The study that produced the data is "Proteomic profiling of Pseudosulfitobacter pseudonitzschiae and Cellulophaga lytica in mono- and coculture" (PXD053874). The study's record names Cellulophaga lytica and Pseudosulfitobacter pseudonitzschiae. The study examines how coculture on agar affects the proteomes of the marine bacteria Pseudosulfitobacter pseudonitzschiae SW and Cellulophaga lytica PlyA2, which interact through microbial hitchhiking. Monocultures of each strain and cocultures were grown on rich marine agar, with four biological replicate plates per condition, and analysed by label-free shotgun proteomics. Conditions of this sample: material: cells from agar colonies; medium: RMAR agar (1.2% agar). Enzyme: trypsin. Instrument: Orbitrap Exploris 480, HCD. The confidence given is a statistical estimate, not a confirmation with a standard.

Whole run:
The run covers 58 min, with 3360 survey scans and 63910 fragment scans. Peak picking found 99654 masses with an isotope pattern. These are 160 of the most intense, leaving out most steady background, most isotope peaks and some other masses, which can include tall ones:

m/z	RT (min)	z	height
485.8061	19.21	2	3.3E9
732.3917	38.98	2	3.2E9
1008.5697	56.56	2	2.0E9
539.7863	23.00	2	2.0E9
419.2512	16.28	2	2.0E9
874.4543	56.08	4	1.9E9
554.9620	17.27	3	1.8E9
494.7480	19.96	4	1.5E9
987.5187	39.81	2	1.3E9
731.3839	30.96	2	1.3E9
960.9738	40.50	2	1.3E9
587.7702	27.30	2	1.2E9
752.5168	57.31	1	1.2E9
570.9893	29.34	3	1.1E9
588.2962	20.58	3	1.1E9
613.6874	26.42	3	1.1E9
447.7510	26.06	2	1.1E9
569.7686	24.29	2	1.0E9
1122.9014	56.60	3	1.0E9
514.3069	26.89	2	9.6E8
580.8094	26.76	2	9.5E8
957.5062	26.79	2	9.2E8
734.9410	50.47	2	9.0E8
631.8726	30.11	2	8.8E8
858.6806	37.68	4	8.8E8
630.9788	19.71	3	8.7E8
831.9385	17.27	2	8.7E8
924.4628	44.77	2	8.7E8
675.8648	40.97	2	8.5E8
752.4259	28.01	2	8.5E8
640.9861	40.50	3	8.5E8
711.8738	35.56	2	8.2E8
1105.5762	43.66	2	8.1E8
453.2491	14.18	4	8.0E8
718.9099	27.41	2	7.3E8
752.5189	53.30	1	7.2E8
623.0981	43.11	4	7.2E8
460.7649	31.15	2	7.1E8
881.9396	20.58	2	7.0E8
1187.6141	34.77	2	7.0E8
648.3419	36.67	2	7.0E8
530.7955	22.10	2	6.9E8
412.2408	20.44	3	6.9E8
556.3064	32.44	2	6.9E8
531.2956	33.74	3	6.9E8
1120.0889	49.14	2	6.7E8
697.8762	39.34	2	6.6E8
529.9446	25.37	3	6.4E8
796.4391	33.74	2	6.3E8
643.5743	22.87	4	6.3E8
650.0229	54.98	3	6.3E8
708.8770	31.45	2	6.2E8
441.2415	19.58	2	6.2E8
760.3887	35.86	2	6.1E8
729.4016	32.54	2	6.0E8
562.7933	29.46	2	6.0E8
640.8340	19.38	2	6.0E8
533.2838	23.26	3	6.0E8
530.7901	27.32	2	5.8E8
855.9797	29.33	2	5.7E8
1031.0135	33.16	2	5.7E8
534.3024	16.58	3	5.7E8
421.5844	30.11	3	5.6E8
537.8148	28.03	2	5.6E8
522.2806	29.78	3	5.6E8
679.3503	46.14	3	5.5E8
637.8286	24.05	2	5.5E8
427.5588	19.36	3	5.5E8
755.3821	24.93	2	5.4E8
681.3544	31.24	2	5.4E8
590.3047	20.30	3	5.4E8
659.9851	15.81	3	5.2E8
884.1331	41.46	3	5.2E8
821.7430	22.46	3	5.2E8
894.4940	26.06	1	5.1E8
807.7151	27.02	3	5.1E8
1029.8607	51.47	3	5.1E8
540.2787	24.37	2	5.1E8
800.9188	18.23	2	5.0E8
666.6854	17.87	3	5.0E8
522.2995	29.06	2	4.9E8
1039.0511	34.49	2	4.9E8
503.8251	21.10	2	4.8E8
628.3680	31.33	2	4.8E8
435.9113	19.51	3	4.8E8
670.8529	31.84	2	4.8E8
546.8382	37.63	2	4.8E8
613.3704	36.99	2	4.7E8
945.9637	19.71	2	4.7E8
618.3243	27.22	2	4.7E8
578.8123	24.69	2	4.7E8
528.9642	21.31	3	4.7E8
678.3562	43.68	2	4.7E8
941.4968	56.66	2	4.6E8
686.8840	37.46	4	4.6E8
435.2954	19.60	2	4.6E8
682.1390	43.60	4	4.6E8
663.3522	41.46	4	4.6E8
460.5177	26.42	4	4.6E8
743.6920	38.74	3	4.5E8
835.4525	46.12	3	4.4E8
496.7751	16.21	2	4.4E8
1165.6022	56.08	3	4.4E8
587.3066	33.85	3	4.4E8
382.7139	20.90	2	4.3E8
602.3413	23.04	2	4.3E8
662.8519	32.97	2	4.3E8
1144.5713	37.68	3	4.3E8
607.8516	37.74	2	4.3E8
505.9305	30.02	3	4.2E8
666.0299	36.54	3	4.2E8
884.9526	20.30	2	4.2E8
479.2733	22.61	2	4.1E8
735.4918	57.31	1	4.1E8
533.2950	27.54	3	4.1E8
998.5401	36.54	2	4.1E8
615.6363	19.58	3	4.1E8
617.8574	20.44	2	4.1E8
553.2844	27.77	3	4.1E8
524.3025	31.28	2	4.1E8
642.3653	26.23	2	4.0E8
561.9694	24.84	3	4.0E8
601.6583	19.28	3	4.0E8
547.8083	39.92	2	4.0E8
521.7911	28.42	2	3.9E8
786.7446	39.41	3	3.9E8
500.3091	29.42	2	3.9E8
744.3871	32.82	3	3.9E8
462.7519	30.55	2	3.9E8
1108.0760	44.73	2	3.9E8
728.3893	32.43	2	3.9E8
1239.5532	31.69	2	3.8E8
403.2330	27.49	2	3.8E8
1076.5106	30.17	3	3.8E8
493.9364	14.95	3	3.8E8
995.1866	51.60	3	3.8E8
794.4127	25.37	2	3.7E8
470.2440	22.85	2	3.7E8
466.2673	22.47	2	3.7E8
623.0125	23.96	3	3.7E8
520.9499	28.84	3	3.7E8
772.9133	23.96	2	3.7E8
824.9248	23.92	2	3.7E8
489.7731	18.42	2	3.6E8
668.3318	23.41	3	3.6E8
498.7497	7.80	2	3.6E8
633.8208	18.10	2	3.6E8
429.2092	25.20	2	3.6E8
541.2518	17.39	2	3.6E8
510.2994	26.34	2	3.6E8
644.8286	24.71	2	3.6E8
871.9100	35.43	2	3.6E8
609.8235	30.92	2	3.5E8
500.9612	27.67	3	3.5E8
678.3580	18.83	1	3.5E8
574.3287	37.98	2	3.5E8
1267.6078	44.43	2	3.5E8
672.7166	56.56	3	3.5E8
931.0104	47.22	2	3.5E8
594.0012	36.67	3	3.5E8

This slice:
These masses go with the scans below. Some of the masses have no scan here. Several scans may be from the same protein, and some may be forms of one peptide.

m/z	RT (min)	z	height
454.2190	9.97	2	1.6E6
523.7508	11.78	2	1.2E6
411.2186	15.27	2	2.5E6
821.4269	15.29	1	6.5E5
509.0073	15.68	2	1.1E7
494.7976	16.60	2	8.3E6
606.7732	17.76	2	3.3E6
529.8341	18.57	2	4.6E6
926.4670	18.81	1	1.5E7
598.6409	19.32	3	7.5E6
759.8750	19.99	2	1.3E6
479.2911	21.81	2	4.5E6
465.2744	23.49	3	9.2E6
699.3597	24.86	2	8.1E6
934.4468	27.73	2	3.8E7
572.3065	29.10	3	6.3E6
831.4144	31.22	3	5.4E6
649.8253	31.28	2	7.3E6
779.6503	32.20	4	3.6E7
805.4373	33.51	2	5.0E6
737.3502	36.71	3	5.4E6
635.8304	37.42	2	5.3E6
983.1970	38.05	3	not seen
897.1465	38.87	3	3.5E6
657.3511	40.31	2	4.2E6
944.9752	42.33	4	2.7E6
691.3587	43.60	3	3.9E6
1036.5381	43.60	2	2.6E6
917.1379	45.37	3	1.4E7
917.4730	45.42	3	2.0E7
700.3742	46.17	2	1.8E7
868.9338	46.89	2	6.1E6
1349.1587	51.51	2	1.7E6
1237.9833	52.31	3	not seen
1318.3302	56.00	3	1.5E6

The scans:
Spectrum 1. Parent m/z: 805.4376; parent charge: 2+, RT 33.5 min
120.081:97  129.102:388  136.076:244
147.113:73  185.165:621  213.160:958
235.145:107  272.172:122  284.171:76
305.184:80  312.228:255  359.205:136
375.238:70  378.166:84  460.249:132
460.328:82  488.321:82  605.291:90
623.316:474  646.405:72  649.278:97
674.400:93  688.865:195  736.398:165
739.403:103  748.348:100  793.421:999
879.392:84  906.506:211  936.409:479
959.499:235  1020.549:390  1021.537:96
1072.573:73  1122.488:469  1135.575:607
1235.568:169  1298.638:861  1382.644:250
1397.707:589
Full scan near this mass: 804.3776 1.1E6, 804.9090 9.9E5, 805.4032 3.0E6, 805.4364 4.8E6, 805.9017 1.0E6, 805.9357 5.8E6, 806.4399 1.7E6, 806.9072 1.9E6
Fragment assignments: 272.17 is y2 +PR; 359.21 is y3 +S; 460.25 is y4 +T; 623.32 is y5 +Y; 736.40 is y6 +I; 793.42 is y7 +G; 906.51 is y8 +L; 1020.55 is y9 +N; 1135.58 is y10 +D; 1298.64 is y11 +Y; 1397.71 is y12 +V; 213.16 is b2 +IV; 312.23 is b3 +V; 185.17 is a2; 378.17 is internal VYD; 136.08 is immonium Y
Interpretation: IVVYDNLGIYTSPR
Confidence: 99%
Protein: 3-mercaptopyruvate sulfurtransferase (Celly_2187, F0RF33)
Probably co-isolated: KVFLWGMVNDDSAK, charge 2, m/z 805.41; its peaks: 147.11 is y1; 305.18 is y3; 375.24 is b3; 488.32 is b4; 649.28 is y6; 674.40 is b5; 748.35 is y7; 879.39 is y8; 936.41 is y9; 1122.49 is y10; 1235.57 is y11; 1382.64 is y12

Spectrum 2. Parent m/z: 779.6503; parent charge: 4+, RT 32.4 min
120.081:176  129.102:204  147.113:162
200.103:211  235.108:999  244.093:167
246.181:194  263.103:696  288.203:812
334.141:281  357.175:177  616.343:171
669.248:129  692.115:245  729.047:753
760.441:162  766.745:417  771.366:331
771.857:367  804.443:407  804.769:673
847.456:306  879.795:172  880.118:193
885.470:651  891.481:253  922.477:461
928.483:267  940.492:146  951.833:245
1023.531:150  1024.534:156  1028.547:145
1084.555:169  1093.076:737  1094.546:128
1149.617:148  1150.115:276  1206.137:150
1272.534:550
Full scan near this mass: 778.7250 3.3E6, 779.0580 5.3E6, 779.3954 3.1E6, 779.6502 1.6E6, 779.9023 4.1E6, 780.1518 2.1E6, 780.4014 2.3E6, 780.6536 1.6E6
Fragment assignments: none
Interpretation: no confident match

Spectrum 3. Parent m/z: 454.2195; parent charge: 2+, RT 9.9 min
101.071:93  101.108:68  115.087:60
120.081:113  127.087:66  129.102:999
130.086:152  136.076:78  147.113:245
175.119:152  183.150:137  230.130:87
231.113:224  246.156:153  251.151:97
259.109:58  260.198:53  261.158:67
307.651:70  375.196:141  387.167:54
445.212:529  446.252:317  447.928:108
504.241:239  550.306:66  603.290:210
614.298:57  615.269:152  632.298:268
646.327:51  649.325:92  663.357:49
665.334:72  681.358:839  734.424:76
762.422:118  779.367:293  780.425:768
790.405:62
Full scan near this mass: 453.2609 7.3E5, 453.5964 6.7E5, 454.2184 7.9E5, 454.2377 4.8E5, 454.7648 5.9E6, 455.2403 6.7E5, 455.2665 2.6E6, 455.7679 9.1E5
Fragment assignments: 175.12 is y1 +R; 246.16 is y2 +A; 375.20 is y3 +E; 504.24 is y4 +E; 632.30 is y5 +Q; 779.37 is y6 +F; 614.30 is y5-H2O; 615.27 is y5-NH3; 307.65 is y5-H2O++; 259.11 is b2-NH3; 387.17 is b3-NH3; 101.07 is a1; 445.21 is p-H2O++; 120.08 is immonium F
Interpretation: QFQEEAR
Confidence: 99%
Protein: 3-mercaptopyruvate sulfurtransferase (Celly_2187, F0RF33)

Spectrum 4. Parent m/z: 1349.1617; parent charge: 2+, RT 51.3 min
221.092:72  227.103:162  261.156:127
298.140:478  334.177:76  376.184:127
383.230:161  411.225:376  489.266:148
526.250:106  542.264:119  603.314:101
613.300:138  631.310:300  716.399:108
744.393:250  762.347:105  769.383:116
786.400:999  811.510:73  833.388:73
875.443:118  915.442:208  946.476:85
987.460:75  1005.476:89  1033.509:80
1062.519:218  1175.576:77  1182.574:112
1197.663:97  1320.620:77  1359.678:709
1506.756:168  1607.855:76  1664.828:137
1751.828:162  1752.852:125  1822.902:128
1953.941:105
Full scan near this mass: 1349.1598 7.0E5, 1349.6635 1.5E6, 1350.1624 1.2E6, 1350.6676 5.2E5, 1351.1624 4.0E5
Fragment assignments: 261.16 is y2 +NK; 376.18 is y3 +D; 489.27 is y4 +I; 786.40 is y7 +PAE; 915.44 is y8 +E; 1062.52 is y9 +F; 1175.58 is y10 +L; 1359.68 is y12 +PS; 1506.76 is y13 +F; 1664.83 is y15 +GT; 1751.83 is y16 +S; 1822.90 is y17 +A; 1953.94 is y18 +M; 1182.57 is y22++; 221.09 is b2 +GY; 334.18 is b3 +L; 631.31 is b6 +PEA; 744.39 is b7 +I; 875.44 is b8 +M; 946.48 is b9 +A; 1033.51 is b10 +S; 769.38 is y7-NH3; 542.26 is b5-H2O; 613.30 is b6-H2O; 1320.62 is b13-H2O; 603.31 is a6; 716.40 is a7; 227.10 is internal PE; 298.14 is internal PEA; 411.23 is internal LPEA; 526.25 is internal PAEID
Interpretation: GYLPEAIMASGTFPSLFEPAEIDNK
Confidence: 99%
Protein: Patatin (Celly_1076, F0REV0)

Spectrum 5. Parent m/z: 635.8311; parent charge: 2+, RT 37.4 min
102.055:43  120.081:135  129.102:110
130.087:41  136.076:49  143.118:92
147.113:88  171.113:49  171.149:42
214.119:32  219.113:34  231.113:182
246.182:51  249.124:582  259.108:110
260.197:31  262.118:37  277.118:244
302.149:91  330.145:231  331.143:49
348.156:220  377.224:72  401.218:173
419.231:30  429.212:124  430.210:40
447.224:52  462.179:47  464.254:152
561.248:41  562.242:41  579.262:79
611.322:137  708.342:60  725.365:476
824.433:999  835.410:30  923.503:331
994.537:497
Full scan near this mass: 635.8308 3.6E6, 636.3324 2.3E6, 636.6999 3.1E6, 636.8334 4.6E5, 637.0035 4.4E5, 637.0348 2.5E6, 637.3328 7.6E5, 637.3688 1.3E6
Fragment assignments: 147.11 is y1 +K; 246.18 is y2 +V; 377.22 is y3 +M; 464.25 is y4 +S; 611.32 is y5 +F; 725.37 is y6 +N; 824.43 is y7 +V; 923.50 is y8 +V; 994.54 is y9 +A; 277.12 is b2 +EF; 348.16 is b3 +A; 447.22 is b4 +V; 129.10 is y1-H2O; 130.09 is y1-NH3; 708.34 is y6-NH3; 259.11 is b2-H2O; 330.15 is b3-H2O; 429.21 is b4-H2O; 102.06 is a1; 249.12 is a2; 419.23 is a4; 143.12 is internal AV-CO; 171.11 is internal AV; 214.12 is internal VN; 219.11 is internal FA; 262.12 is internal NF; 120.08 is immonium F
Interpretation: EFAVVNFSMVK
Confidence: 99%
Protein: 3-mercaptopyruvate sulfurtransferase (Celly_2187, F0RF33)

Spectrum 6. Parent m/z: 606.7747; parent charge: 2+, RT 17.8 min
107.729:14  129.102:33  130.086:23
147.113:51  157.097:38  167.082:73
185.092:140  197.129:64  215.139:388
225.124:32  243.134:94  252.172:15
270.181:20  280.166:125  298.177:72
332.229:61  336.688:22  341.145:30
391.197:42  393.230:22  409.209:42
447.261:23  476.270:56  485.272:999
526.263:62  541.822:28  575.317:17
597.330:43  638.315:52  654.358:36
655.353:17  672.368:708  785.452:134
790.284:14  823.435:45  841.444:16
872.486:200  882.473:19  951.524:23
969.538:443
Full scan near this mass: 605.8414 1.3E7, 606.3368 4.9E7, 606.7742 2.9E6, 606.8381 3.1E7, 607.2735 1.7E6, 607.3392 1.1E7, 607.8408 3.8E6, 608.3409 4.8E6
Fragment assignments: 147.11 is y1 +K; 790.28 is b7; 129.10 is y1-H2O; 130.09 is y1-NH3
Interpretation: MGAHYDDIYK
Confidence: 40%
Protein: Patatin (Celly_1076, F0REV0), if the peptide is right
Probably co-isolated: ELPSLPQDGKK, charge 2, m/z 606.34; its peaks: 243.13 is b2; 332.23 is y3; 575.32 is y5; 672.37 is y6; 785.45 is y7; 872.49 is y8; 969.54 is y9

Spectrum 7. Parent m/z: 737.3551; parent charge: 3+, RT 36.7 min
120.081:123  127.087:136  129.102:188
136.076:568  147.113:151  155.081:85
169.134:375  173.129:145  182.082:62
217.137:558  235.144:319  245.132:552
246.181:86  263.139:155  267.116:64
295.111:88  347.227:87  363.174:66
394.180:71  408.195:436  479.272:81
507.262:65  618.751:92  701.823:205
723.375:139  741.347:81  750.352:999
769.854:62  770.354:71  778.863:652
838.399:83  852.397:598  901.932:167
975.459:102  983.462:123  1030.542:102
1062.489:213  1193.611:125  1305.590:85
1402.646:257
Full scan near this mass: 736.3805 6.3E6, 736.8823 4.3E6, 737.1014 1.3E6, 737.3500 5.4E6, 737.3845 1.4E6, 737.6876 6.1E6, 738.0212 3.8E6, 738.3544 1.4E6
Fragment assignments: 147.11 is y1 +K; 246.18 is y2 +V; 347.23 is y3 +T; 723.38 is y7; 838.40 is y8 +D; 975.46 is y9 +H; 1062.49 is y10 +S; 1305.59 is y12 +GW; 1402.65 is y13 +P; 701.82 is y13++; 750.35 is y14++ +P; 778.86 is y15++ +G; 852.40 is y16++ +F; 901.93 is y17++ +V; 983.46 is y18++ +Y; 245.13 is b2 +LM; 408.20 is b3 +Y; 507.26 is b4 +V; 129.10 is y1-H2O; 741.35 is y14-H2O++; 769.85 is y15-H2O++; 770.35 is y15-NH3++; 217.14 is a2; 479.27 is a4; 127.09 is internal GP-CO; 155.08 is internal GP; 235.14 is internal YV-CO; 263.14 is internal YV; 267.12 is internal MY-CO; 295.11 is internal MY; 394.18 is internal MYV; 120.08 is immonium F; 136.08 is immonium Y
Interpretation: LMYVFGPPGWSHDGSTMTVK
Confidence: 99%
Protein: Fatty acid hydroxylase (Celly_2983, F0RCR8)

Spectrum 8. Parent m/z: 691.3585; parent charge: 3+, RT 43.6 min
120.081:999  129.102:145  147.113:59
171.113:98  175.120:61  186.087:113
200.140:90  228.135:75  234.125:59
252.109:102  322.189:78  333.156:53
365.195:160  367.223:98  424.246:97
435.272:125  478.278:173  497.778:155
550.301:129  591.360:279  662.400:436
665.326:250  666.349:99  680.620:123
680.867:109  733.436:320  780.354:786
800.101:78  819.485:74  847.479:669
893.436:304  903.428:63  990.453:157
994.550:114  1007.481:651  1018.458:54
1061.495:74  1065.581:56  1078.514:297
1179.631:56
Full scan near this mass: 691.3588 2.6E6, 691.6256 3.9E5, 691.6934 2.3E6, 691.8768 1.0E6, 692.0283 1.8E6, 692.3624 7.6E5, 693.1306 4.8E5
Fragment assignments: 175.12 is y1 +R; 322.19 is y2 +F; 435.27 is y3 +I; 550.30 is y4 +D; 665.33 is y5 +D; 780.35 is y6 +D; 893.44 is y7 +I; 1007.48 is y8 +N; 1078.51 is y9 +A; 252.11 is b2 +NH; 365.20 is b3 +L; 478.28 is b4 +L; 591.36 is b5 +L; 662.40 is b6 +A; 733.44 is b7 +A; 367.22 is b7++; 847.48 is b8 +N; 424.25 is b8++; 994.55 is b9 +F; 497.78 is b9++; 1065.58 is b10 +A; 1179.63 is b11 +N; 990.45 is y8-NH3; 1061.50 is y9-NH3; 819.49 is a8; 186.09 is internal AN; 200.14 is internal NI-CO; 228.14 is internal NI; 333.16 is internal ANF; 120.08 is immonium F
Interpretation: NHLLLAANFANIDDDIFR
Confidence: 99%
Protein: Patatin (Celly_1076, F0REV0)

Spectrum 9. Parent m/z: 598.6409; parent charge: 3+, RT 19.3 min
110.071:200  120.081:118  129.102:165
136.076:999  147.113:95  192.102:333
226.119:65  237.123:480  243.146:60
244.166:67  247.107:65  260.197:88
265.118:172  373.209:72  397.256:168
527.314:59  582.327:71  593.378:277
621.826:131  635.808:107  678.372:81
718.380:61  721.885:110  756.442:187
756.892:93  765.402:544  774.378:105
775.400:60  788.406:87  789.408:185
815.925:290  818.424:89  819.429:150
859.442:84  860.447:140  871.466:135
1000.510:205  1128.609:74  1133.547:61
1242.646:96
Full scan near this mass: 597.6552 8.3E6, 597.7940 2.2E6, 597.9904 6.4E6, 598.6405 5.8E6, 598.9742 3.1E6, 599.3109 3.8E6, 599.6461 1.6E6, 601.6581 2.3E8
Fragment assignments: 147.11 is y1 +K; 260.20 is y2 +L; 397.26 is y3 +H; 593.38 is y5 +PV; 756.44 is y6 +Y; 871.47 is y7 +D; 1000.51 is y8 +E; 1128.61 is y9 +K; 1242.65 is y10 +N; 621.83 is y10++; 678.37 is y11++ +I; 721.89 is y12++ +S; 765.40 is y13++ +S; 815.93 is y14++ +T; 265.12 is b2 +YT; 129.10 is y1-H2O; 756.89 is y13-NH3++; 247.11 is b2-H2O; 237.12 is a2; 243.15 is internal NK; 110.07 is immonium H; 136.08 is immonium Y
Interpretation: YTSSINKEDYPVHLK
Confidence: 99%
Protein: Alanine racemase (Celly_1183, F0RG45)

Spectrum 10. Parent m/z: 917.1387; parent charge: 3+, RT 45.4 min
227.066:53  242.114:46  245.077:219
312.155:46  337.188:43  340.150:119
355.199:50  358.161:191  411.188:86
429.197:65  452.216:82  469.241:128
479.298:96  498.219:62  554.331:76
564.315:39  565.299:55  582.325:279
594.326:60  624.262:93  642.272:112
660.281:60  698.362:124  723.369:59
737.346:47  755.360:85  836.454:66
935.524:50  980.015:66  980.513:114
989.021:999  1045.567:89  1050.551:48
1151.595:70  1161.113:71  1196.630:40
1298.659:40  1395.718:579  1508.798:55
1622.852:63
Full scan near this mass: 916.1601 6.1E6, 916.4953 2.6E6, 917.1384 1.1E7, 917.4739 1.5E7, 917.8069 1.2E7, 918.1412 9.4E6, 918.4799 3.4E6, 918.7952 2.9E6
Fragment assignments: 479.30 is y4; 594.33 is y5 +D; 723.37 is y6 +E; 836.45 is y7 +L; 935.52 is y8 +V; 1050.55 is y9 +D; 1151.60 is y10 +T; 1298.66 is y11 +F; 1395.72 is y12 +P; 698.36 is y12++; 1508.80 is y13 +L; 1622.85 is y14 +N; 989.02 is y18++; 1045.57 is y19++ +I; 1161.11 is y22++ +SGS; 1196.63 is y23++ +A; 245.08 is b2 +ED; 358.16 is b3 +L; 429.20 is b4 +A; 660.28 is b7 +SGS; 980.02 is y18-H2O++; 980.51 is y18-NH3++; 227.07 is b2-H2O; 340.15 is b3-H2O; 411.19 is b4-H2O; 498.22 is b5-H2O; 642.27 is b7-H2O; 755.36 is b8-H2O; 242.11 is internal PGS; 355.20 is internal GSIP; 469.24 is internal PGSIN; 582.33 is internal PGSINL
Interpretation: EDLASGSIPGSINLPFTDVLEDGKFK
Confidence: 99%
Protein: 3-mercaptopyruvate sulfurtransferase (Celly_2187, F0RF33)

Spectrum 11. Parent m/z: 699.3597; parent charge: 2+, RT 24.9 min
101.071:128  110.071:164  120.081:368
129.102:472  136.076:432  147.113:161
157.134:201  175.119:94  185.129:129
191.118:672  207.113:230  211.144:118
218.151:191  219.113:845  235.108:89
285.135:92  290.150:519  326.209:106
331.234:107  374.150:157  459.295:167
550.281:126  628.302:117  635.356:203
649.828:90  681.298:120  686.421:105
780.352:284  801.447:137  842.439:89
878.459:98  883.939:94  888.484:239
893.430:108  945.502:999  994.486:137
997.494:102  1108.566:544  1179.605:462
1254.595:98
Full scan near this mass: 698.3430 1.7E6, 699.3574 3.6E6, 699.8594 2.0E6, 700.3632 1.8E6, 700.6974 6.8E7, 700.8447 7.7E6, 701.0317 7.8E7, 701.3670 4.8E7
Fragment assignments: 147.11 is y1 +K; 218.15 is y2 +A; 331.23 is y3 +I; 459.30 is y4 +Q; 686.42 is y6 +QV; 801.45 is y7 +D; 888.48 is y8 +S; 945.50 is y9 +G; 1108.57 is y10 +Y; 1179.61 is y11 +A; 219.11 is b2 +AF; 290.15 is b3 +A; 129.10 is y1-H2O; 191.12 is a2; 157.13 is internal IA-CO; 185.13 is internal IA; 207.11 is internal AY-CO; 235.11 is internal AY; 101.07 is immonium Q; 120.08 is immonium F; 136.08 is immonium Y
Interpretation: AFAYGSDQVQIAK
Confidence: 99%
Protein: Alanine racemase (Celly_1183, F0RG45)

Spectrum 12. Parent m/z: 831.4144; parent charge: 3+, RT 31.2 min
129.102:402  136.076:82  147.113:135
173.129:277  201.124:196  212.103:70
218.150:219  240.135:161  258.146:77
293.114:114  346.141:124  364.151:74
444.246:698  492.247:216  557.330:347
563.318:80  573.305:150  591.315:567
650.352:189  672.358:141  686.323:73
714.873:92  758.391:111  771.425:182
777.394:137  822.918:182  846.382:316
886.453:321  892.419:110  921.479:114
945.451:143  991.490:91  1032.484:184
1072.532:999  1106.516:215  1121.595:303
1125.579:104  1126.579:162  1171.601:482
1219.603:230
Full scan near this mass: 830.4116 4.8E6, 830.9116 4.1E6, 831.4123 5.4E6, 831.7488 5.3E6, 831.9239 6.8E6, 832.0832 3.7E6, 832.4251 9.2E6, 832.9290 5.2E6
Fragment assignments: 147.11 is y1 +K; 846.38 is y7; 945.45 is y8 +V; 1032.48 is y9 +S; 686.32 is y12++ +PNQ; 201.12 is b2 +TV; 1121.60 is b10; 129.10 is y1-H2O; 173.13 is a2; 136.08 is immonium Y
Interpretation: TVISQLHNLDPNQSVGYNMAYK
Confidence: 90%
Protein: Alanine racemase (Celly_1183, F0RG45)
Probably co-isolated: FSEKVWDVDLPEAK, charge 2, m/z 831.92; its peaks: 218.15 is y2; 364.15 is b3; 444.25 is y4; 492.25 is b4; 557.33 is y5; 591.32 is b5; 672.36 is y6; 771.43 is y7; 777.39 is b6; 886.45 is y8; 892.42 is b7; 991.49 is b8; 1072.53 is y9; 1106.52 is b9; 1171.60 is y10; 1219.60 is b10

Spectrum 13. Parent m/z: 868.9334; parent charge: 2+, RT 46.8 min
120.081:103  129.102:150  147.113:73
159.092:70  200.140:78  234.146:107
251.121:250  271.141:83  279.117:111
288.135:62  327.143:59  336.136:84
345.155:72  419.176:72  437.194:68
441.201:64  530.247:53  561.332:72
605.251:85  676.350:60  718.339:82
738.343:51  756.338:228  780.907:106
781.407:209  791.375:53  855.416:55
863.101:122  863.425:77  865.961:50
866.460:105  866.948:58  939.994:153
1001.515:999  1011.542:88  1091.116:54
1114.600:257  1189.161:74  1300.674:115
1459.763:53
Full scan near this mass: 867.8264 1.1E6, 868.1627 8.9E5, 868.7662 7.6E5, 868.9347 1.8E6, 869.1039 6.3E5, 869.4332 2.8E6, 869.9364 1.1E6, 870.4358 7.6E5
Fragment assignments: 147.11 is y1 +K; 561.33 is y5; 676.35 is y6 +D; 791.38 is y7 +D; 1001.52 is y9 +PL; 1114.60 is y10 +L; 1300.67 is y11 +W; 279.12 is b2 +MF; 336.14 is b3 +G; 437.19 is b4 +T; 129.10 is y1-H2O; 419.18 is b4-H2O; 605.25 is b5-H2O; 718.34 is b6-H2O; 251.12 is a2; 288.14 is internal TW; 327.14 is internal GTW-H2O; 345.16 is internal GTW; 441.20 is internal PLDD; 120.08 is immonium F; 159.09 is immonium W
Interpretation: MFGTWLPLDDSIDVK
Confidence: 99%
Protein: Fatty acid hydroxylase (Celly_2983, F0RCR8)

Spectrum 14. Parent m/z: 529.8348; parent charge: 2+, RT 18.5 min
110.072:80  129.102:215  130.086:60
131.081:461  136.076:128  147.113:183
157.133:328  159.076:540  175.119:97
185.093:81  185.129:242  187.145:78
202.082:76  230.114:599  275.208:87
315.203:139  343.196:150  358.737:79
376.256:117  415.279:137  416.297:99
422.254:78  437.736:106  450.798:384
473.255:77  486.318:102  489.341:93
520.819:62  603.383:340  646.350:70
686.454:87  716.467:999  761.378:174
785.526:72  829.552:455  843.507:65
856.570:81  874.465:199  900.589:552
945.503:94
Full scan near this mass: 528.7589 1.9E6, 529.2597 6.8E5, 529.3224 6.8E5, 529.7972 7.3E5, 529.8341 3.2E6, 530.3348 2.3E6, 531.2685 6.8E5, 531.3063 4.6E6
Fragment assignments: 147.11 is y1 +K; 275.21 is y2 +K; 376.26 is y3 +T; 489.34 is y4 +L; 603.38 is y5 +N; 716.47 is y6 +I; 358.74 is y6++; 829.55 is y7 +I; 415.28 is y7++; 900.59 is y8 +A; 450.80 is y8++; 486.32 is y9++ +A; 159.08 is b2 +SA; 230.11 is b3 +A; 343.20 is b4 +I; 129.10 is y1-H2O; 130.09 is y1-NH3; 131.08 is a2; 315.20 is a4; 157.13 is internal AI-CO; 185.13 is internal AI
Interpretation: SAAIINLTKK
Confidence: 99%
Protein: Patatin (Celly_1076, F0REV0)

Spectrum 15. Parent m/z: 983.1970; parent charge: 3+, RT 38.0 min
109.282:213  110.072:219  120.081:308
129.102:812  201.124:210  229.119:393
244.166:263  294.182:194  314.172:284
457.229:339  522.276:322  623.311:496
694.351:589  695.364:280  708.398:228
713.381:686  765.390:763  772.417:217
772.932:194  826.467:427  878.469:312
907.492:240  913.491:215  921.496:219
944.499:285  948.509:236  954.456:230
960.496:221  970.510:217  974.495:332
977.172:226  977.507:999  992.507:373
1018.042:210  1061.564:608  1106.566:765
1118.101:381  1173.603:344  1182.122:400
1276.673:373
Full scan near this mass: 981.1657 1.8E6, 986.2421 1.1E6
Fragment assignments: 294.18 is y2 +FK; 522.28 is y4 +NN; 623.31 is y5 +T; 694.35 is y6 +A; 765.39 is y7 +A; 878.47 is y8 +L; 992.51 is y9 +N; 1106.57 is y10 +N; 1276.67 is y12 +GI; 944.50 is y17++; 1018.04 is y18++ +F; 1061.56 is y19++ +S; 1118.10 is y20++ +I; 1182.12 is y21++ +Q; 229.12 is b2 +LD; 457.23 is b4 +LD; 713.38 is b6 +KQ; 826.47 is b7 +I; 913.49 is b8 +S; 708.40 is b12++; 772.42 is b13++ +Q; 921.50 is b16++ +QGI; 129.10 is y1-H2O; 974.50 is y9-H2O; 1173.60 is y21-NH3++; 695.36 is b6-H2O; 201.12 is a2; 977.17 is p-H2O+++; 977.51 is p-NH3+++; 120.08 is immonium F
Interpretation: LDLDKQISFNKLQQGINNLAATNNFK
Confidence: 99%
Protein: Patatin (Celly_1076, F0REV0)

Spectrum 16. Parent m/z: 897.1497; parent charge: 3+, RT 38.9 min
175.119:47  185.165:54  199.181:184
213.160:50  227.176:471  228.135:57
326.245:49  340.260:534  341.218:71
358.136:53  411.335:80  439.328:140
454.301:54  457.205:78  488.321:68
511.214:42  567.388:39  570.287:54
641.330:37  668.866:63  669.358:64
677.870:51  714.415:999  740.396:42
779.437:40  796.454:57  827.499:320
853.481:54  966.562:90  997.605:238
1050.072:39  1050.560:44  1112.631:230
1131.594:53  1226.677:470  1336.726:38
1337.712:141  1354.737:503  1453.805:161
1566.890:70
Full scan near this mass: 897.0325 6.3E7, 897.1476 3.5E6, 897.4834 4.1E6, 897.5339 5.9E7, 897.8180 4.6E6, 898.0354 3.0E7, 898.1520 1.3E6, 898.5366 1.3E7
Fragment assignments: 1050.07 is y19++; 1131.59 is y20++ +Y; 796.45 is y14-NH3++; 853.48 is y15-H2O++
Interpretation: SGIGLYGFGNDAKYDVYLKPIASLK
Confidence: 55%
Protein: Alanine racemase (Celly_1183, F0RG45), if the peptide is right
Probably co-isolated: IILVQNDVALPETLVR, charge 2, m/z 897.03; its peaks: 175.12 is y1; 227.18 is b2; 340.26 is b3; 439.33 is b4; 488.32 is y4; 567.39 is b5; 714.42 is y6; 827.50 is y7; 966.56 is b9; 997.61 is y9; 1112.63 is y10; 1226.68 is y11; 1354.74 is y12; 1453.81 is y13; 1566.89 is y14

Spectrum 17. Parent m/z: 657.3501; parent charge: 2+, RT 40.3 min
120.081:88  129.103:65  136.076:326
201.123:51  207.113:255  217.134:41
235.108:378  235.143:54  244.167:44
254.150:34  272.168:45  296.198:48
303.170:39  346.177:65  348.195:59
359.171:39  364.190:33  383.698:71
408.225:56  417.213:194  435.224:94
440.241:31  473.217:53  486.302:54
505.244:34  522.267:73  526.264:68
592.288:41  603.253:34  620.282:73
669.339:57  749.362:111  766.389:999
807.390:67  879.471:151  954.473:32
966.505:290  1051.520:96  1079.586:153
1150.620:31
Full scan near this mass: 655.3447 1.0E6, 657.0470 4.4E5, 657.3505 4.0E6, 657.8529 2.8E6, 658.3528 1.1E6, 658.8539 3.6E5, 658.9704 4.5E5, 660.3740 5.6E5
Fragment assignments: 408.23 is y3 +NFK; 522.27 is y4 +N; 669.34 is y5 +F; 766.39 is y6 +P; 383.70 is y6++; 879.47 is y7 +L; 440.24 is y7++; 966.51 is y8 +S; 1079.59 is y9 +L; 1150.62 is y10 +A; 235.11 is b2 +YA; 348.20 is b3 +L; 435.22 is b4 +S; 129.10 is y1-H2O; 505.24 is y4-NH3; 749.36 is y6-NH3; 417.21 is b4-H2O; 207.11 is a2; 201.12 is internal LS; 359.17 is internal PFN; 473.22 is internal PFNN; 620.28 is internal PFNNF; 120.08 is immonium F; 136.08 is immonium Y
Interpretation: YALSLPFNNFK
Confidence: 99%
Protein: Patatin (Celly_1076, F0REV0)

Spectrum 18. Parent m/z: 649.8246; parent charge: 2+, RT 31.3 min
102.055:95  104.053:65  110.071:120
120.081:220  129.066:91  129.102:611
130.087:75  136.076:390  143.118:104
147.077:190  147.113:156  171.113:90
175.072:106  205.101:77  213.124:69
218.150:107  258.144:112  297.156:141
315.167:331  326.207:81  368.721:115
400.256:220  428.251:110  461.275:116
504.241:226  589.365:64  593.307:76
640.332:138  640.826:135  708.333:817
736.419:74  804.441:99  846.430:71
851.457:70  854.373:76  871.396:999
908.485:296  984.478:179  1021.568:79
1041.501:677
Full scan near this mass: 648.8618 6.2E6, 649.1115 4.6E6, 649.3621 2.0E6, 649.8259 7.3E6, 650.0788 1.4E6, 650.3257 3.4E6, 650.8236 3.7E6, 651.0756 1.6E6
Fragment assignments: 147.11 is y1 +K; 218.15 is y2 +A; 504.24 is y5 +GND; 708.33 is y7 +GF; 871.40 is y8 +Y; 984.48 is y9 +L; 1041.50 is y10 +G; 258.14 is b3 +SGI; 315.17 is b4 +G; 428.25 is b5 +L; 129.10 is y1-H2O; 130.09 is y1-NH3; 854.37 is y8-NH3; 297.16 is b4-H2O; 400.26 is a5; 143.12 is internal GI-CO; 171.11 is internal GI; 120.08 is immonium F; 136.08 is immonium Y
Interpretation: SGIGLYGFGNDAK
Confidence: 99%
Protein: Alanine racemase (Celly_1183, F0RG45)

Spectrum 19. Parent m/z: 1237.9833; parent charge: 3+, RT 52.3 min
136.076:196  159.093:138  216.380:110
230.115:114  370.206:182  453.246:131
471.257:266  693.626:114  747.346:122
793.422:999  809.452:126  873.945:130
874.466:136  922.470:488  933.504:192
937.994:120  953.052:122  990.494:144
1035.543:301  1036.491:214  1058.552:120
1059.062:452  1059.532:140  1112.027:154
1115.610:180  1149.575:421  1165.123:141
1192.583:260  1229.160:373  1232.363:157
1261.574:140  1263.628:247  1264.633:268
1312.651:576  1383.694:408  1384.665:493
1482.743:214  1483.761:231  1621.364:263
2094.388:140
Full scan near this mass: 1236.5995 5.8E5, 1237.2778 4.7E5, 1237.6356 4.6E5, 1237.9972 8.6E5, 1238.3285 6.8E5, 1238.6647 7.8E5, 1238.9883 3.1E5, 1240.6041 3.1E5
Fragment assignments: 793.42 is y7; 922.47 is y8 +E; 1035.54 is y9 +L; 1149.58 is y10 +N; 1312.65 is y11 +Y; 1383.69 is y12 +A; 1482.74 is y13 +V; 1621.36 is y28++; 370.21 is b4; 471.26 is b5 +T; 1059.06 is b19++; 1115.61 is b20++ +I; 1165.12 is b21++ +V; 453.25 is b5-H2O; 230.12 is internal QT; 136.08 is immonium Y
Interpretation: AGIQTPILVLHPQEVN[+0.9840]FEEIVAYNLEPSIYSAR
Confidence: 65%
Lower-ranked matches: AGIQTPILVLHPQ[+0.9840]EVNFEEIVAYNLEPSIYSAR (prob. 20%)
Protein: Alanine racemase (Celly_1183, F0RG45)

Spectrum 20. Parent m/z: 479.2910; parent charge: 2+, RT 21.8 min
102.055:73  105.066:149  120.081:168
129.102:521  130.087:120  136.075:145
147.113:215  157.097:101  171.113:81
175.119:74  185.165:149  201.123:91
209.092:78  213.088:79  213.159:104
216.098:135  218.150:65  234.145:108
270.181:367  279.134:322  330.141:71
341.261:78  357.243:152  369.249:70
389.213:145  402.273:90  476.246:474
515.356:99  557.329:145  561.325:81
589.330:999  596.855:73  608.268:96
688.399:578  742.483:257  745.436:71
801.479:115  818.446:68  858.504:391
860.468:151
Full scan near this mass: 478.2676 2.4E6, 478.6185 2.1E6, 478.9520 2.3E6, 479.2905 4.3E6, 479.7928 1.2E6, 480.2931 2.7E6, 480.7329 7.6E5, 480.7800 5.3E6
Fragment assignments: 147.11 is y1 +K; 218.15 is y2 +A; 389.21 is y5 +GGG; 476.25 is y6 +S; 589.33 is y7 +L; 688.40 is y8 +V; 801.48 is y9 +L; 858.50 is y10 +G; 157.10 is b2 +VG; 270.18 is b3 +L; 369.25 is b4 +V; 130.09 is y1-NH3; 201.12 is y2-NH3; 129.10 is a2; 171.11 is internal GL; 185.17 is internal LV-CO; 213.16 is internal LV
Interpretation: VGLVLSGGGAK
Confidence: 99%
Protein: Patatin (Celly_1076, F0REV0)

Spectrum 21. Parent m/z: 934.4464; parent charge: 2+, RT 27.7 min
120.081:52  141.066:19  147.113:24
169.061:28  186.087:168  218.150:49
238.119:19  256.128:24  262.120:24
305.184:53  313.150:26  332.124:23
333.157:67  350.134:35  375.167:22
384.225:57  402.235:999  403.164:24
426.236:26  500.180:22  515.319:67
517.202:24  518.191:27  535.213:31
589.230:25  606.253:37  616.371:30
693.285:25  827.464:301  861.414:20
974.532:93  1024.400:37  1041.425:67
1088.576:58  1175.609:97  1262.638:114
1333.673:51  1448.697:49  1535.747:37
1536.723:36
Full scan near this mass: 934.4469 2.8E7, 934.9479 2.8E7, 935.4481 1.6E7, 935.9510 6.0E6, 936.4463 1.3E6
Fragment assignments: 147.11 is y1 +K; 218.15 is y2 +A; 305.18 is y3 +S; 402.24 is y4 +P; 515.32 is y5 +I; 616.37 is y6 +T; 827.46 is y8 +PN; 974.53 is y9 +F; 1088.58 is y10 +N; 1175.61 is y11 +S; 1262.64 is y12 +S; 1333.67 is y13 +A; 1448.70 is y14 +D; 1535.75 is y15 +S; 186.09 is b2 +AN; 333.16 is b3 +F; 535.21 is b5 +SD; 606.25 is b6 +A; 693.29 is b7 +S; 1041.43 is b10 +SNF; 384.23 is y4-H2O; 169.06 is b2-NH3; 403.16 is b4-NH3; 517.20 is b5-H2O; 518.19 is b5-NH3; 589.23 is b6-NH3; 1024.40 is b10-NH3; 238.12 is internal PSA-H2O; 256.13 is internal PSA; 262.12 is internal NF; 313.15 is internal PNT; 332.12 is internal FSD-H2O; 350.13 is internal FSD; 426.24 is internal PNTI; 120.08 is immonium F
Interpretation: ANFSDASSNFPNTIPSAK
Confidence: 99%
Protein: 3-mercaptopyruvate sulfurtransferase (Celly_2187, F0RF33)

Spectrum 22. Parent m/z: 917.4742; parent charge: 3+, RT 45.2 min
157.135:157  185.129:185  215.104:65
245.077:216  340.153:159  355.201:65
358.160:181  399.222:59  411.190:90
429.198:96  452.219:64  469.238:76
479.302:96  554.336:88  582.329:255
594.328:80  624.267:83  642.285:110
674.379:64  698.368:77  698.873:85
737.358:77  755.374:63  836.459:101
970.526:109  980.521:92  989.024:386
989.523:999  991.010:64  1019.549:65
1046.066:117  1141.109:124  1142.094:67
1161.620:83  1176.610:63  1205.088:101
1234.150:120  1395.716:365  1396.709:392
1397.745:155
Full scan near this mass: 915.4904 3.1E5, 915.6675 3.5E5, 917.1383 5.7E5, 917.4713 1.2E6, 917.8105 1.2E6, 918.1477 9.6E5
Fragment assignments: 479.30 is y4; 594.33 is y5 +D; 836.46 is y7 +LE; 1395.72 is y12; 698.37 is y12++; 989.02 is y18++; 245.08 is b2 +ED; 358.16 is b3 +L; 429.20 is b4 +A; 980.52 is y18-NH3++; 340.15 is b3-H2O; 411.19 is b4-H2O; 642.29 is b7-H2O; 355.20 is internal GSIP; 582.33 is internal PGSINL; 698.87 is y12++ isotope; 989.52 is y18++ isotope; 1396.71 is y12 isotope
Interpretation: EDLASGSIPGSINLPFTDVLEDGKFK as its M+1 isotope
Confidence: 85%
Protein: 3-mercaptopyruvate sulfurtransferase (Celly_2187, F0RF33)

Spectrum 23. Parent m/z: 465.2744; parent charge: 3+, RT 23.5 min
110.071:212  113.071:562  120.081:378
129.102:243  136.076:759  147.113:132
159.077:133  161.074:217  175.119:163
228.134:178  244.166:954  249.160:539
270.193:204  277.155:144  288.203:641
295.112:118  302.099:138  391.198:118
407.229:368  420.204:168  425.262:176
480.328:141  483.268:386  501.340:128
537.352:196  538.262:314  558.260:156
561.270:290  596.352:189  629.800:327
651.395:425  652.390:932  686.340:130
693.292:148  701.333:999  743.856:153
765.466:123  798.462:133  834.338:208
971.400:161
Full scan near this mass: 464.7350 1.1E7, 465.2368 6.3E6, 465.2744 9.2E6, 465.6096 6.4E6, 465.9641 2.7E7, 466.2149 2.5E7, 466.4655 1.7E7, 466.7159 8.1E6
Fragment assignments: 147.11 is y1 +K; 483.27 is y4 +AHQ; 596.35 is y5 +I; 270.19 is b2 +RI; 480.33 is b4 +PL; 537.35 is b5 +G; 651.40 is b6 +N; 798.46 is b7 +F; 129.10 is y1-H2O; 175.12 is b3-H2O++; 110.07 is immonium H; 120.08 is immonium F
Interpretation: RIPLGNFIAHQK
Confidence: 99%
Protein: 3-mercaptopyruvate sulfurtransferase (Celly_2187, F0RF33)
Probably co-isolated: GGIYMYPK, charge 2, m/z 464.74; its peaks: 228.13 is b3; 244.17 is y2; 391.20 is b4; 407.23 is y3; 701.33 is y5

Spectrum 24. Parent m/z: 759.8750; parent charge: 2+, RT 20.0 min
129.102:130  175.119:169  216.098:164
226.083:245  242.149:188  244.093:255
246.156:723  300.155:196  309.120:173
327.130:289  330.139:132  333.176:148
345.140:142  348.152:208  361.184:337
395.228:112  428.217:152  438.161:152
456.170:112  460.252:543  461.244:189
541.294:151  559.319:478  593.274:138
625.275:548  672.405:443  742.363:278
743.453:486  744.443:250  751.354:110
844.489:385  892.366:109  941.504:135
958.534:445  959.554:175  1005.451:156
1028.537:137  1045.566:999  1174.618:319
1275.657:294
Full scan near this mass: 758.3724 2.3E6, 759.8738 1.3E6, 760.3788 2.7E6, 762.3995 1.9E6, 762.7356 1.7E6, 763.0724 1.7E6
Fragment assignments: 175.12 is y1 +R; 246.16 is y2 +A; 361.18 is y3 +D; 460.25 is y4 +V; 559.32 is y5 +V; 672.41 is y6 +L; 844.49 is y8 +TA; 958.53 is y9 +N; 1045.57 is y10 +S; 1174.62 is y11 +E; 1275.66 is y12 +T; 244.09 is b2 +EN; 345.14 is b3 +T; 941.50 is y9-NH3; 1028.54 is y10-NH3; 226.08 is b2-H2O; 327.13 is b3-H2O; 456.17 is b4-H2O; 216.10 is a2; 751.35 is p-NH3++
Interpretation: ENTESNTALVVDAR
Confidence: 99%
Protein: 3-mercaptopyruvate sulfurtransferase (Celly_2187, F0RF33)

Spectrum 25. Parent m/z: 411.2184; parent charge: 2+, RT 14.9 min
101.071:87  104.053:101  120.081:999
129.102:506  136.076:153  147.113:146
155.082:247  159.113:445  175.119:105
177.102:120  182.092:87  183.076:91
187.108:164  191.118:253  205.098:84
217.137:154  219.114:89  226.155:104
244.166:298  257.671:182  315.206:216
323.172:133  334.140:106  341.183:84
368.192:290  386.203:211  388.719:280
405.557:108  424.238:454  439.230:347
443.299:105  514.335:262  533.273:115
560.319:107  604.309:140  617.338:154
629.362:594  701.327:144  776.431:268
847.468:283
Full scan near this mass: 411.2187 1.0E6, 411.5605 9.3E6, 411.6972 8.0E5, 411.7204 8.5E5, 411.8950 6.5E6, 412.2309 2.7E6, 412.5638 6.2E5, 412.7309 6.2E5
Fragment assignments: 175.12 is y1 +R; 560.32 is y5; 533.27 is b5; 120.08 is immonium F
Interpretation: FNTGLNR
Confidence: 95%
Protein: Alanine racemase (Celly_1183, F0RG45)
Probably co-isolated: QASVAFDAKAPK, charge 3, m/z 411.56; its peaks: 147.11 is y1; 244.17 is y2; 386.20 is b4; 443.30 is y4; 514.34 is y5; 604.31 is b6; 629.36 is y6; 776.43 is y7; 847.47 is y8

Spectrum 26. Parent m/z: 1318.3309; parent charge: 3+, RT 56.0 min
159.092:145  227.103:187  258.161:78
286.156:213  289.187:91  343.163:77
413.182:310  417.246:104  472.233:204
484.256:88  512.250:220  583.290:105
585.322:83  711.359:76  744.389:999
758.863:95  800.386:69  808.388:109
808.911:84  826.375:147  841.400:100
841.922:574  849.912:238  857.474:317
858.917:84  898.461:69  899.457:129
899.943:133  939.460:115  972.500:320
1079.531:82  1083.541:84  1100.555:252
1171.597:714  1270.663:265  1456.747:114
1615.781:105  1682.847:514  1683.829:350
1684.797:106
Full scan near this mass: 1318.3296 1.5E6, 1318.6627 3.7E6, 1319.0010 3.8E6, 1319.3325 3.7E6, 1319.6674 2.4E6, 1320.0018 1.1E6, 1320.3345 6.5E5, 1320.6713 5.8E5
Fragment assignments: 289.19 is y3 +AAK; 417.25 is y4 +Q; 744.39 is y7 +PTE; 857.47 is y8 +L; 972.50 is y9 +D; 1100.56 is y10 +Q; 1171.60 is y11 +A; 1270.66 is y12 +V; 1456.75 is y13 +W; 1682.85 is y15 +PE; 841.92 is y15++; 898.46 is y16++ +L; 286.16 is b2 +VW; 472.23 is b3 +W; 585.32 is b4 +L; 758.86 is b12++; 1615.78 is b13 +V; 808.39 is b13++; 858.92 is b14++ +T; 1079.53 is b19++; 1083.54 is y10-NH3; 849.91 is b14-H2O++; 899.94 is b15-NH3++; 258.16 is a2; 227.10 is internal PE; 343.16 is internal LDGG; 413.18 is internal PEW; 512.25 is internal PEWV; 583.29 is internal PEWVA; 159.09 is immonium W
Interpretation: VWWLFNTFGHNNVTVLDGGLPEWVAQDLPTEQAAK
Confidence: 99%
Protein: 3-mercaptopyruvate sulfurtransferase (Celly_2187, F0RF33)

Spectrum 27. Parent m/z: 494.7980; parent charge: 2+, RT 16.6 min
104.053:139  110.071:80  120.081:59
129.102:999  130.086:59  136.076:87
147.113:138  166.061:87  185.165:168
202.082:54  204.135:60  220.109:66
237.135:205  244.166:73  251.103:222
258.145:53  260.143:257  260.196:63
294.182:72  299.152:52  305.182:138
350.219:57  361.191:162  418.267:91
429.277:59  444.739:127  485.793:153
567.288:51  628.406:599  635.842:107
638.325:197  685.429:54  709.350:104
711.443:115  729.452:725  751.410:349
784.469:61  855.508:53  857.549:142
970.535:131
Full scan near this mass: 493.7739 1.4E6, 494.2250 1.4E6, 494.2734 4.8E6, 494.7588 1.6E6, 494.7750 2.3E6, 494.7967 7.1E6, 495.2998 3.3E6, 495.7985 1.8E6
Fragment assignments: 147.11 is y1 +K; 305.18 is y3 +SA; 418.27 is y4 +I; 628.41 is y6 +PL; 729.45 is y7 +T; 857.55 is y8 +K; 429.28 is y8++; 260.14 is b2 +MK; 361.19 is b3 +T; 129.10 is y1-H2O; 130.09 is y1-NH3; 711.44 is y7-H2O; 485.79 is p-H2O++; 104.05 is immonium M
Interpretation: MKTPLISAK
Confidence: 99%
Protein: 3-mercaptopyruvate sulfurtransferase (Celly_2187, F0RF33)
Probably co-isolated: VHLAGSFTR, charge 2, m/z 494.27; its peaks: 237.14 is b2; 350.22 is b3; 567.29 is y5; 638.33 is y6; 751.41 is y7

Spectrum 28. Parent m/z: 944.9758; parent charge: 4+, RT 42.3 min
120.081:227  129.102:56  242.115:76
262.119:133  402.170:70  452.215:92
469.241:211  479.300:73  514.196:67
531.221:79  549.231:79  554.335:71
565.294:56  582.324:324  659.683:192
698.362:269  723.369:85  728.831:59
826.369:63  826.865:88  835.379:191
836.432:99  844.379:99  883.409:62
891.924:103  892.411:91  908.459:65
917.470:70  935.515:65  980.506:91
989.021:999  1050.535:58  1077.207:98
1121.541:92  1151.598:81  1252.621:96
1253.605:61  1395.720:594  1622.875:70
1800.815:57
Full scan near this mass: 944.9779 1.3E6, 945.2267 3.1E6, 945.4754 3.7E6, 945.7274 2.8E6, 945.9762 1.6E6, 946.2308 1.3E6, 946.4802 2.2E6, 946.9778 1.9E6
Against scan 10, the neutral mass is about 1027.48 Da heavier. The peaks in common include scan 10's y4, y6, y8, y9, y10, y12, y12++ and y18++.
Fragment assignments: 479.30 is y4; 723.37 is y6 +ED; 935.52 is y8 +VL; 1050.54 is y9 +D; 1151.60 is y10 +T; 1395.72 is y12 +PF; 698.36 is y12++; 989.02 is y18++; 659.68 is y18+++; 262.12 is b2 +FN; 549.23 is b5 +GTE; 728.83 is b13++; 844.38 is b16++ +SGS; 129.10 is y1-H2O; 980.51 is y18-NH3++; 531.22 is b5-H2O; 835.38 is b16-H2O++; 891.92 is b17-H2O++; 892.41 is b17-NH3++; 242.12 is internal PGS; 469.24 is internal PGSIN; 582.32 is internal PGSINL; 120.08 is immonium F
Interpretation: FNGTEPEPREDLASGSIPGSINLPFTDVLEDGKFK
Confidence: 90%
Protein: 3-mercaptopyruvate sulfurtransferase (Celly_2187, F0RF33)

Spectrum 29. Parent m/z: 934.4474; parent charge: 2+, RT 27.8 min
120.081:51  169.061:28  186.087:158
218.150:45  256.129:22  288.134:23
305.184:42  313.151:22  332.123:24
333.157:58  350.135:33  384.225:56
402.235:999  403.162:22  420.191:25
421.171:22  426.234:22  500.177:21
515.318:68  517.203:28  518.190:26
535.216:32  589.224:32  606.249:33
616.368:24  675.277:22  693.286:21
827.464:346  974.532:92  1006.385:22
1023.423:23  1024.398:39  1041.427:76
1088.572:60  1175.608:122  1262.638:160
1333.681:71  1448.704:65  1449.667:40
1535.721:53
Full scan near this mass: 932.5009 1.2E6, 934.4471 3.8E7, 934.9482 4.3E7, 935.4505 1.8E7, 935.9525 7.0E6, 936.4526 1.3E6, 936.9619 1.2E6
Same precursor as scan 21 and at about the same time. Recurring here: scan 21's y8, y9, y10, y11, y12, y13, y14 and y15.
Fragment assignments: 218.15 is y2 +AK; 305.18 is y3 +S; 402.24 is y4 +P; 515.32 is y5 +I; 616.37 is y6 +T; 827.46 is y8 +PN; 974.53 is y9 +F; 1088.57 is y10 +N; 1175.61 is y11 +S; 1262.64 is y12 +S; 1333.68 is y13 +A; 1448.70 is y14 +D; 1535.72 is y15 +S; 186.09 is b2 +AN; 333.16 is b3 +F; 420.19 is b4 +S; 535.22 is b5 +D; 606.25 is b6 +A; 693.29 is b7 +S; 1041.43 is b10 +SNF; 384.23 is y4-H2O; 169.06 is b2-NH3; 403.16 is b4-NH3; 517.20 is b5-H2O; 518.19 is b5-NH3; 589.22 is b6-NH3; 675.28 is b7-H2O; 1023.42 is b10-H2O; 1024.40 is b10-NH3; 256.13 is internal PSA; 313.15 is internal PNT; 332.12 is internal FSD-H2O; 350.14 is internal FSD; 421.17 is internal FSDA; 426.23 is internal PNTI; 120.08 is immonium F
Interpretation: ANFSDASSNFPNTIPSAK
Confidence: 99%
Protein: 3-mercaptopyruvate sulfurtransferase (Celly_2187, F0RF33)

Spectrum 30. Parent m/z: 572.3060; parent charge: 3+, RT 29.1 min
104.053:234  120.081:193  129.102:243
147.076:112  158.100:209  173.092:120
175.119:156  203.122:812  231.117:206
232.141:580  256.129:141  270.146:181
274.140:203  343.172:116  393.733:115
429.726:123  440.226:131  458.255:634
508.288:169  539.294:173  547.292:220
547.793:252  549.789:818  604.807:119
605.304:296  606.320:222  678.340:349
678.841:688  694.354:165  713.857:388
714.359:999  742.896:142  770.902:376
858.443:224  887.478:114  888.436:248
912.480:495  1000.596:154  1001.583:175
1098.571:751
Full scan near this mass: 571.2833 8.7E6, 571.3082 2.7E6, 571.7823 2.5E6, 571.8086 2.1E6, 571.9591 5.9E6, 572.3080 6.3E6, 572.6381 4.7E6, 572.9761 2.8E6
Fragment assignments: 175.12 is y1 +R; 508.29 is y4 +GIY; 694.35 is y6 +AD; 888.44 is y8 +GH; 1098.57 is y10 +PL; 549.79 is y10++; 742.90 is y14++; 231.12 is b2 +MV; 770.90 is b15++; 605.30 is y5-H2O; 203.12 is a2; 256.13 is internal TAT-H2O; 274.14 is internal TAT; 104.05 is immonium M
Interpretation: MVTATLPLGHADGIYR
Confidence: 90%
Protein: Alanine racemase (Celly_1183, F0RG45)

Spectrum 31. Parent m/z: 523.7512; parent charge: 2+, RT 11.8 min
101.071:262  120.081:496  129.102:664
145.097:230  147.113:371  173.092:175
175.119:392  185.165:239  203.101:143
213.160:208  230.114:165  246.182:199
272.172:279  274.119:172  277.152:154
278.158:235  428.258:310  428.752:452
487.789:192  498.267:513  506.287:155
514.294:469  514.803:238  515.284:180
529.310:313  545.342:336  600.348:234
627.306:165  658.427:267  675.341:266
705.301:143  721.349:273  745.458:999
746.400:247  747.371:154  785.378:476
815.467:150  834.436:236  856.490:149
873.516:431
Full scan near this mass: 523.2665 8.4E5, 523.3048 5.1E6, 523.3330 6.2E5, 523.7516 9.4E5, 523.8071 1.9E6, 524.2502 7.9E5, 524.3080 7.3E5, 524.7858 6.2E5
Fragment assignments: 175.12 is y1 +R; 272.17 is y2 +P; 498.27 is y4 +PE; 627.31 is y5 +E; 785.38 is y7 +GT; 120.08 is immonium F
Interpretation: FNGTEPEPR
Confidence: 99%
Protein: 3-mercaptopyruvate sulfurtransferase (Celly_2187, F0RF33)

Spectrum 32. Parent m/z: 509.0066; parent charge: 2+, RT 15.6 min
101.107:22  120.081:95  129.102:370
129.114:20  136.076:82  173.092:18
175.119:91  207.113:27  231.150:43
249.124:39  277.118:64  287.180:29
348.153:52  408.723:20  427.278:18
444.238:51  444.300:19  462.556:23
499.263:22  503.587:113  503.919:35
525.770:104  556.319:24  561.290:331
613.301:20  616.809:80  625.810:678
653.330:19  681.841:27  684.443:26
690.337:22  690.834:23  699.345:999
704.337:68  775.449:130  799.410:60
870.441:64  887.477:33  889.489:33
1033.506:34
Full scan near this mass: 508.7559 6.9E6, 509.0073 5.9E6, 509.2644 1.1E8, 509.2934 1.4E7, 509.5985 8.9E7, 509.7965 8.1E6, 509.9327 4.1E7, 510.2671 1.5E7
Fragment assignments: none
Interpretation: no confident match

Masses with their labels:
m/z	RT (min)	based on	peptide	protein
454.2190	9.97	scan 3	QFQEEAR	3-mercaptopyruvate sulfurtransferase (F0RF33)
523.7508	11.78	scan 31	FNGTEPEPR	3-mercaptopyruvate sulfurtransferase (F0RF33)
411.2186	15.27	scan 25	FNTGLNR	Alanine racemase (F0RG45)
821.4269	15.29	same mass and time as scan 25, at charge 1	FNTGLNR	Alanine racemase (F0RG45)
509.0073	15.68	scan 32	unknown	-
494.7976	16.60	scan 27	MKTPLISAK	3-mercaptopyruvate sulfurtransferase (F0RF33)
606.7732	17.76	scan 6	MGAHYDDIYK (only a guess)	Patatin (F0REV0), if the peptide is right
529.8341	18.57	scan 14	SAAIINLTKK	Patatin (F0REV0)
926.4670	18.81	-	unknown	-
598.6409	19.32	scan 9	YTSSINKEDYPVHLK	Alanine racemase (F0RG45)
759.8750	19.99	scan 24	ENTESNTALVVDAR	3-mercaptopyruvate sulfurtransferase (F0RF33)
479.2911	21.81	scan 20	VGLVLSGGGAK	Patatin (F0REV0)
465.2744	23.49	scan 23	RIPLGNFIAHQK	3-mercaptopyruvate sulfurtransferase (F0RF33)
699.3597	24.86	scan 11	AFAYGSDQVQIAK	Alanine racemase (F0RG45)
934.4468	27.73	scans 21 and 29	ANFSDASSNFPNTIPSAK	3-mercaptopyruvate sulfurtransferase (F0RF33)
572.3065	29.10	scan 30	MVTATLPLGHADGIYR	Alanine racemase (F0RG45)
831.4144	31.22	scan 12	TVISQLHNLDPNQSVGYNMAYK	Alanine racemase (F0RG45)
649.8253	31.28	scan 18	SGIGLYGFGNDAK	Alanine racemase (F0RG45)
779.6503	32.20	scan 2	unknown	-
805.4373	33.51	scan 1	IVVYDNLGIYTSPR	3-mercaptopyruvate sulfurtransferase (F0RF33)
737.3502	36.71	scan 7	LMYVFGPPGWSHDGSTMTVK	Fatty acid hydroxylase (F0RCR8)
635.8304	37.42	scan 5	EFAVVNFSMVK	3-mercaptopyruvate sulfurtransferase (F0RF33)
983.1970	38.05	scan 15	LDLDKQISFNKLQQGINNLAATNNFK	Patatin (F0REV0)
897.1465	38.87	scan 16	SGIGLYGFGNDAKYDVYLKPIASLK (uncertain)	Alanine racemase (F0RG45), if the peptide is right
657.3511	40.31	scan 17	YALSLPFNNFK	Patatin (F0REV0)
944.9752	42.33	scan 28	FNGTEPEPREDLASGSIPGSINLPFTDVLEDGKFK	3-mercaptopyruvate sulfurtransferase (F0RF33)
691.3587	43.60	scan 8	NHLLLAANFANIDDDIFR	Patatin (F0REV0)
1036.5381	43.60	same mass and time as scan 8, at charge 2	NHLLLAANFANIDDDIFR	Patatin (F0REV0)
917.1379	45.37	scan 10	EDLASGSIPGSINLPFTDVLEDGKFK	3-mercaptopyruvate sulfurtransferase (F0RF33)
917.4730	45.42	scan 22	EDLASGSIPGSINLPFTDVLEDGKFK as its M+1 isotope	3-mercaptopyruvate sulfurtransferase (F0RF33)
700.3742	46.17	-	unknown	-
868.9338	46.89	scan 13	MFGTWLPLDDSIDVK	Fatty acid hydroxylase (F0RCR8)
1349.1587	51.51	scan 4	GYLPEAIMASGTFPSLFEPAEIDNK	Patatin (F0REV0)
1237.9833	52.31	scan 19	AGIQTPILVLHPQEVN[+0.9840]FEEIVAYNLEPSIYSAR (site uncertain)	Alanine racemase (F0RG45)
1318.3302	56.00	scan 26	VWWLFNTFGHNNVTVLDGGLPEWVAQDLPTEQAAK	3-mercaptopyruvate sulfurtransferase (F0RF33)

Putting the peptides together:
- Scans 1, 3, 5, 10, 21, 22, 23, 24, 26, 27, 28, 29 and 31: 11 peptides of 3-mercaptopyruvate sulfurtransferase (Celly_2187, F0RF33). These scans cover residues 1-9, 54-78, 88-136, 138-174 and 179-213 of its 324 residues.
- Scans 4, 8, 14, 15, 17 and 20: 6 peptides of Patatin (Celly_1076, F0REV0). These scans cover residues 30-40, 116-126, 181-205, 354-379, 425-434 and 687-704 of its 753 residues. Scan 6 may belong here too.
- Scans 7 and 13: 2 peptides of Fatty acid hydroxylase (Celly_2983, F0RCR8). These scans cover residues 227-241 and 278-297 of its 319 residues.
- Scans 9, 11, 12, 18, 19, 25 and 30: 7 peptides of Alanine racemase (Celly_1183, F0RG45). These scans cover residues 39-51, 75-107, 115-136, 223-235, 248-269 and 274-289 of its 368 residues. Scan 16 may belong here too.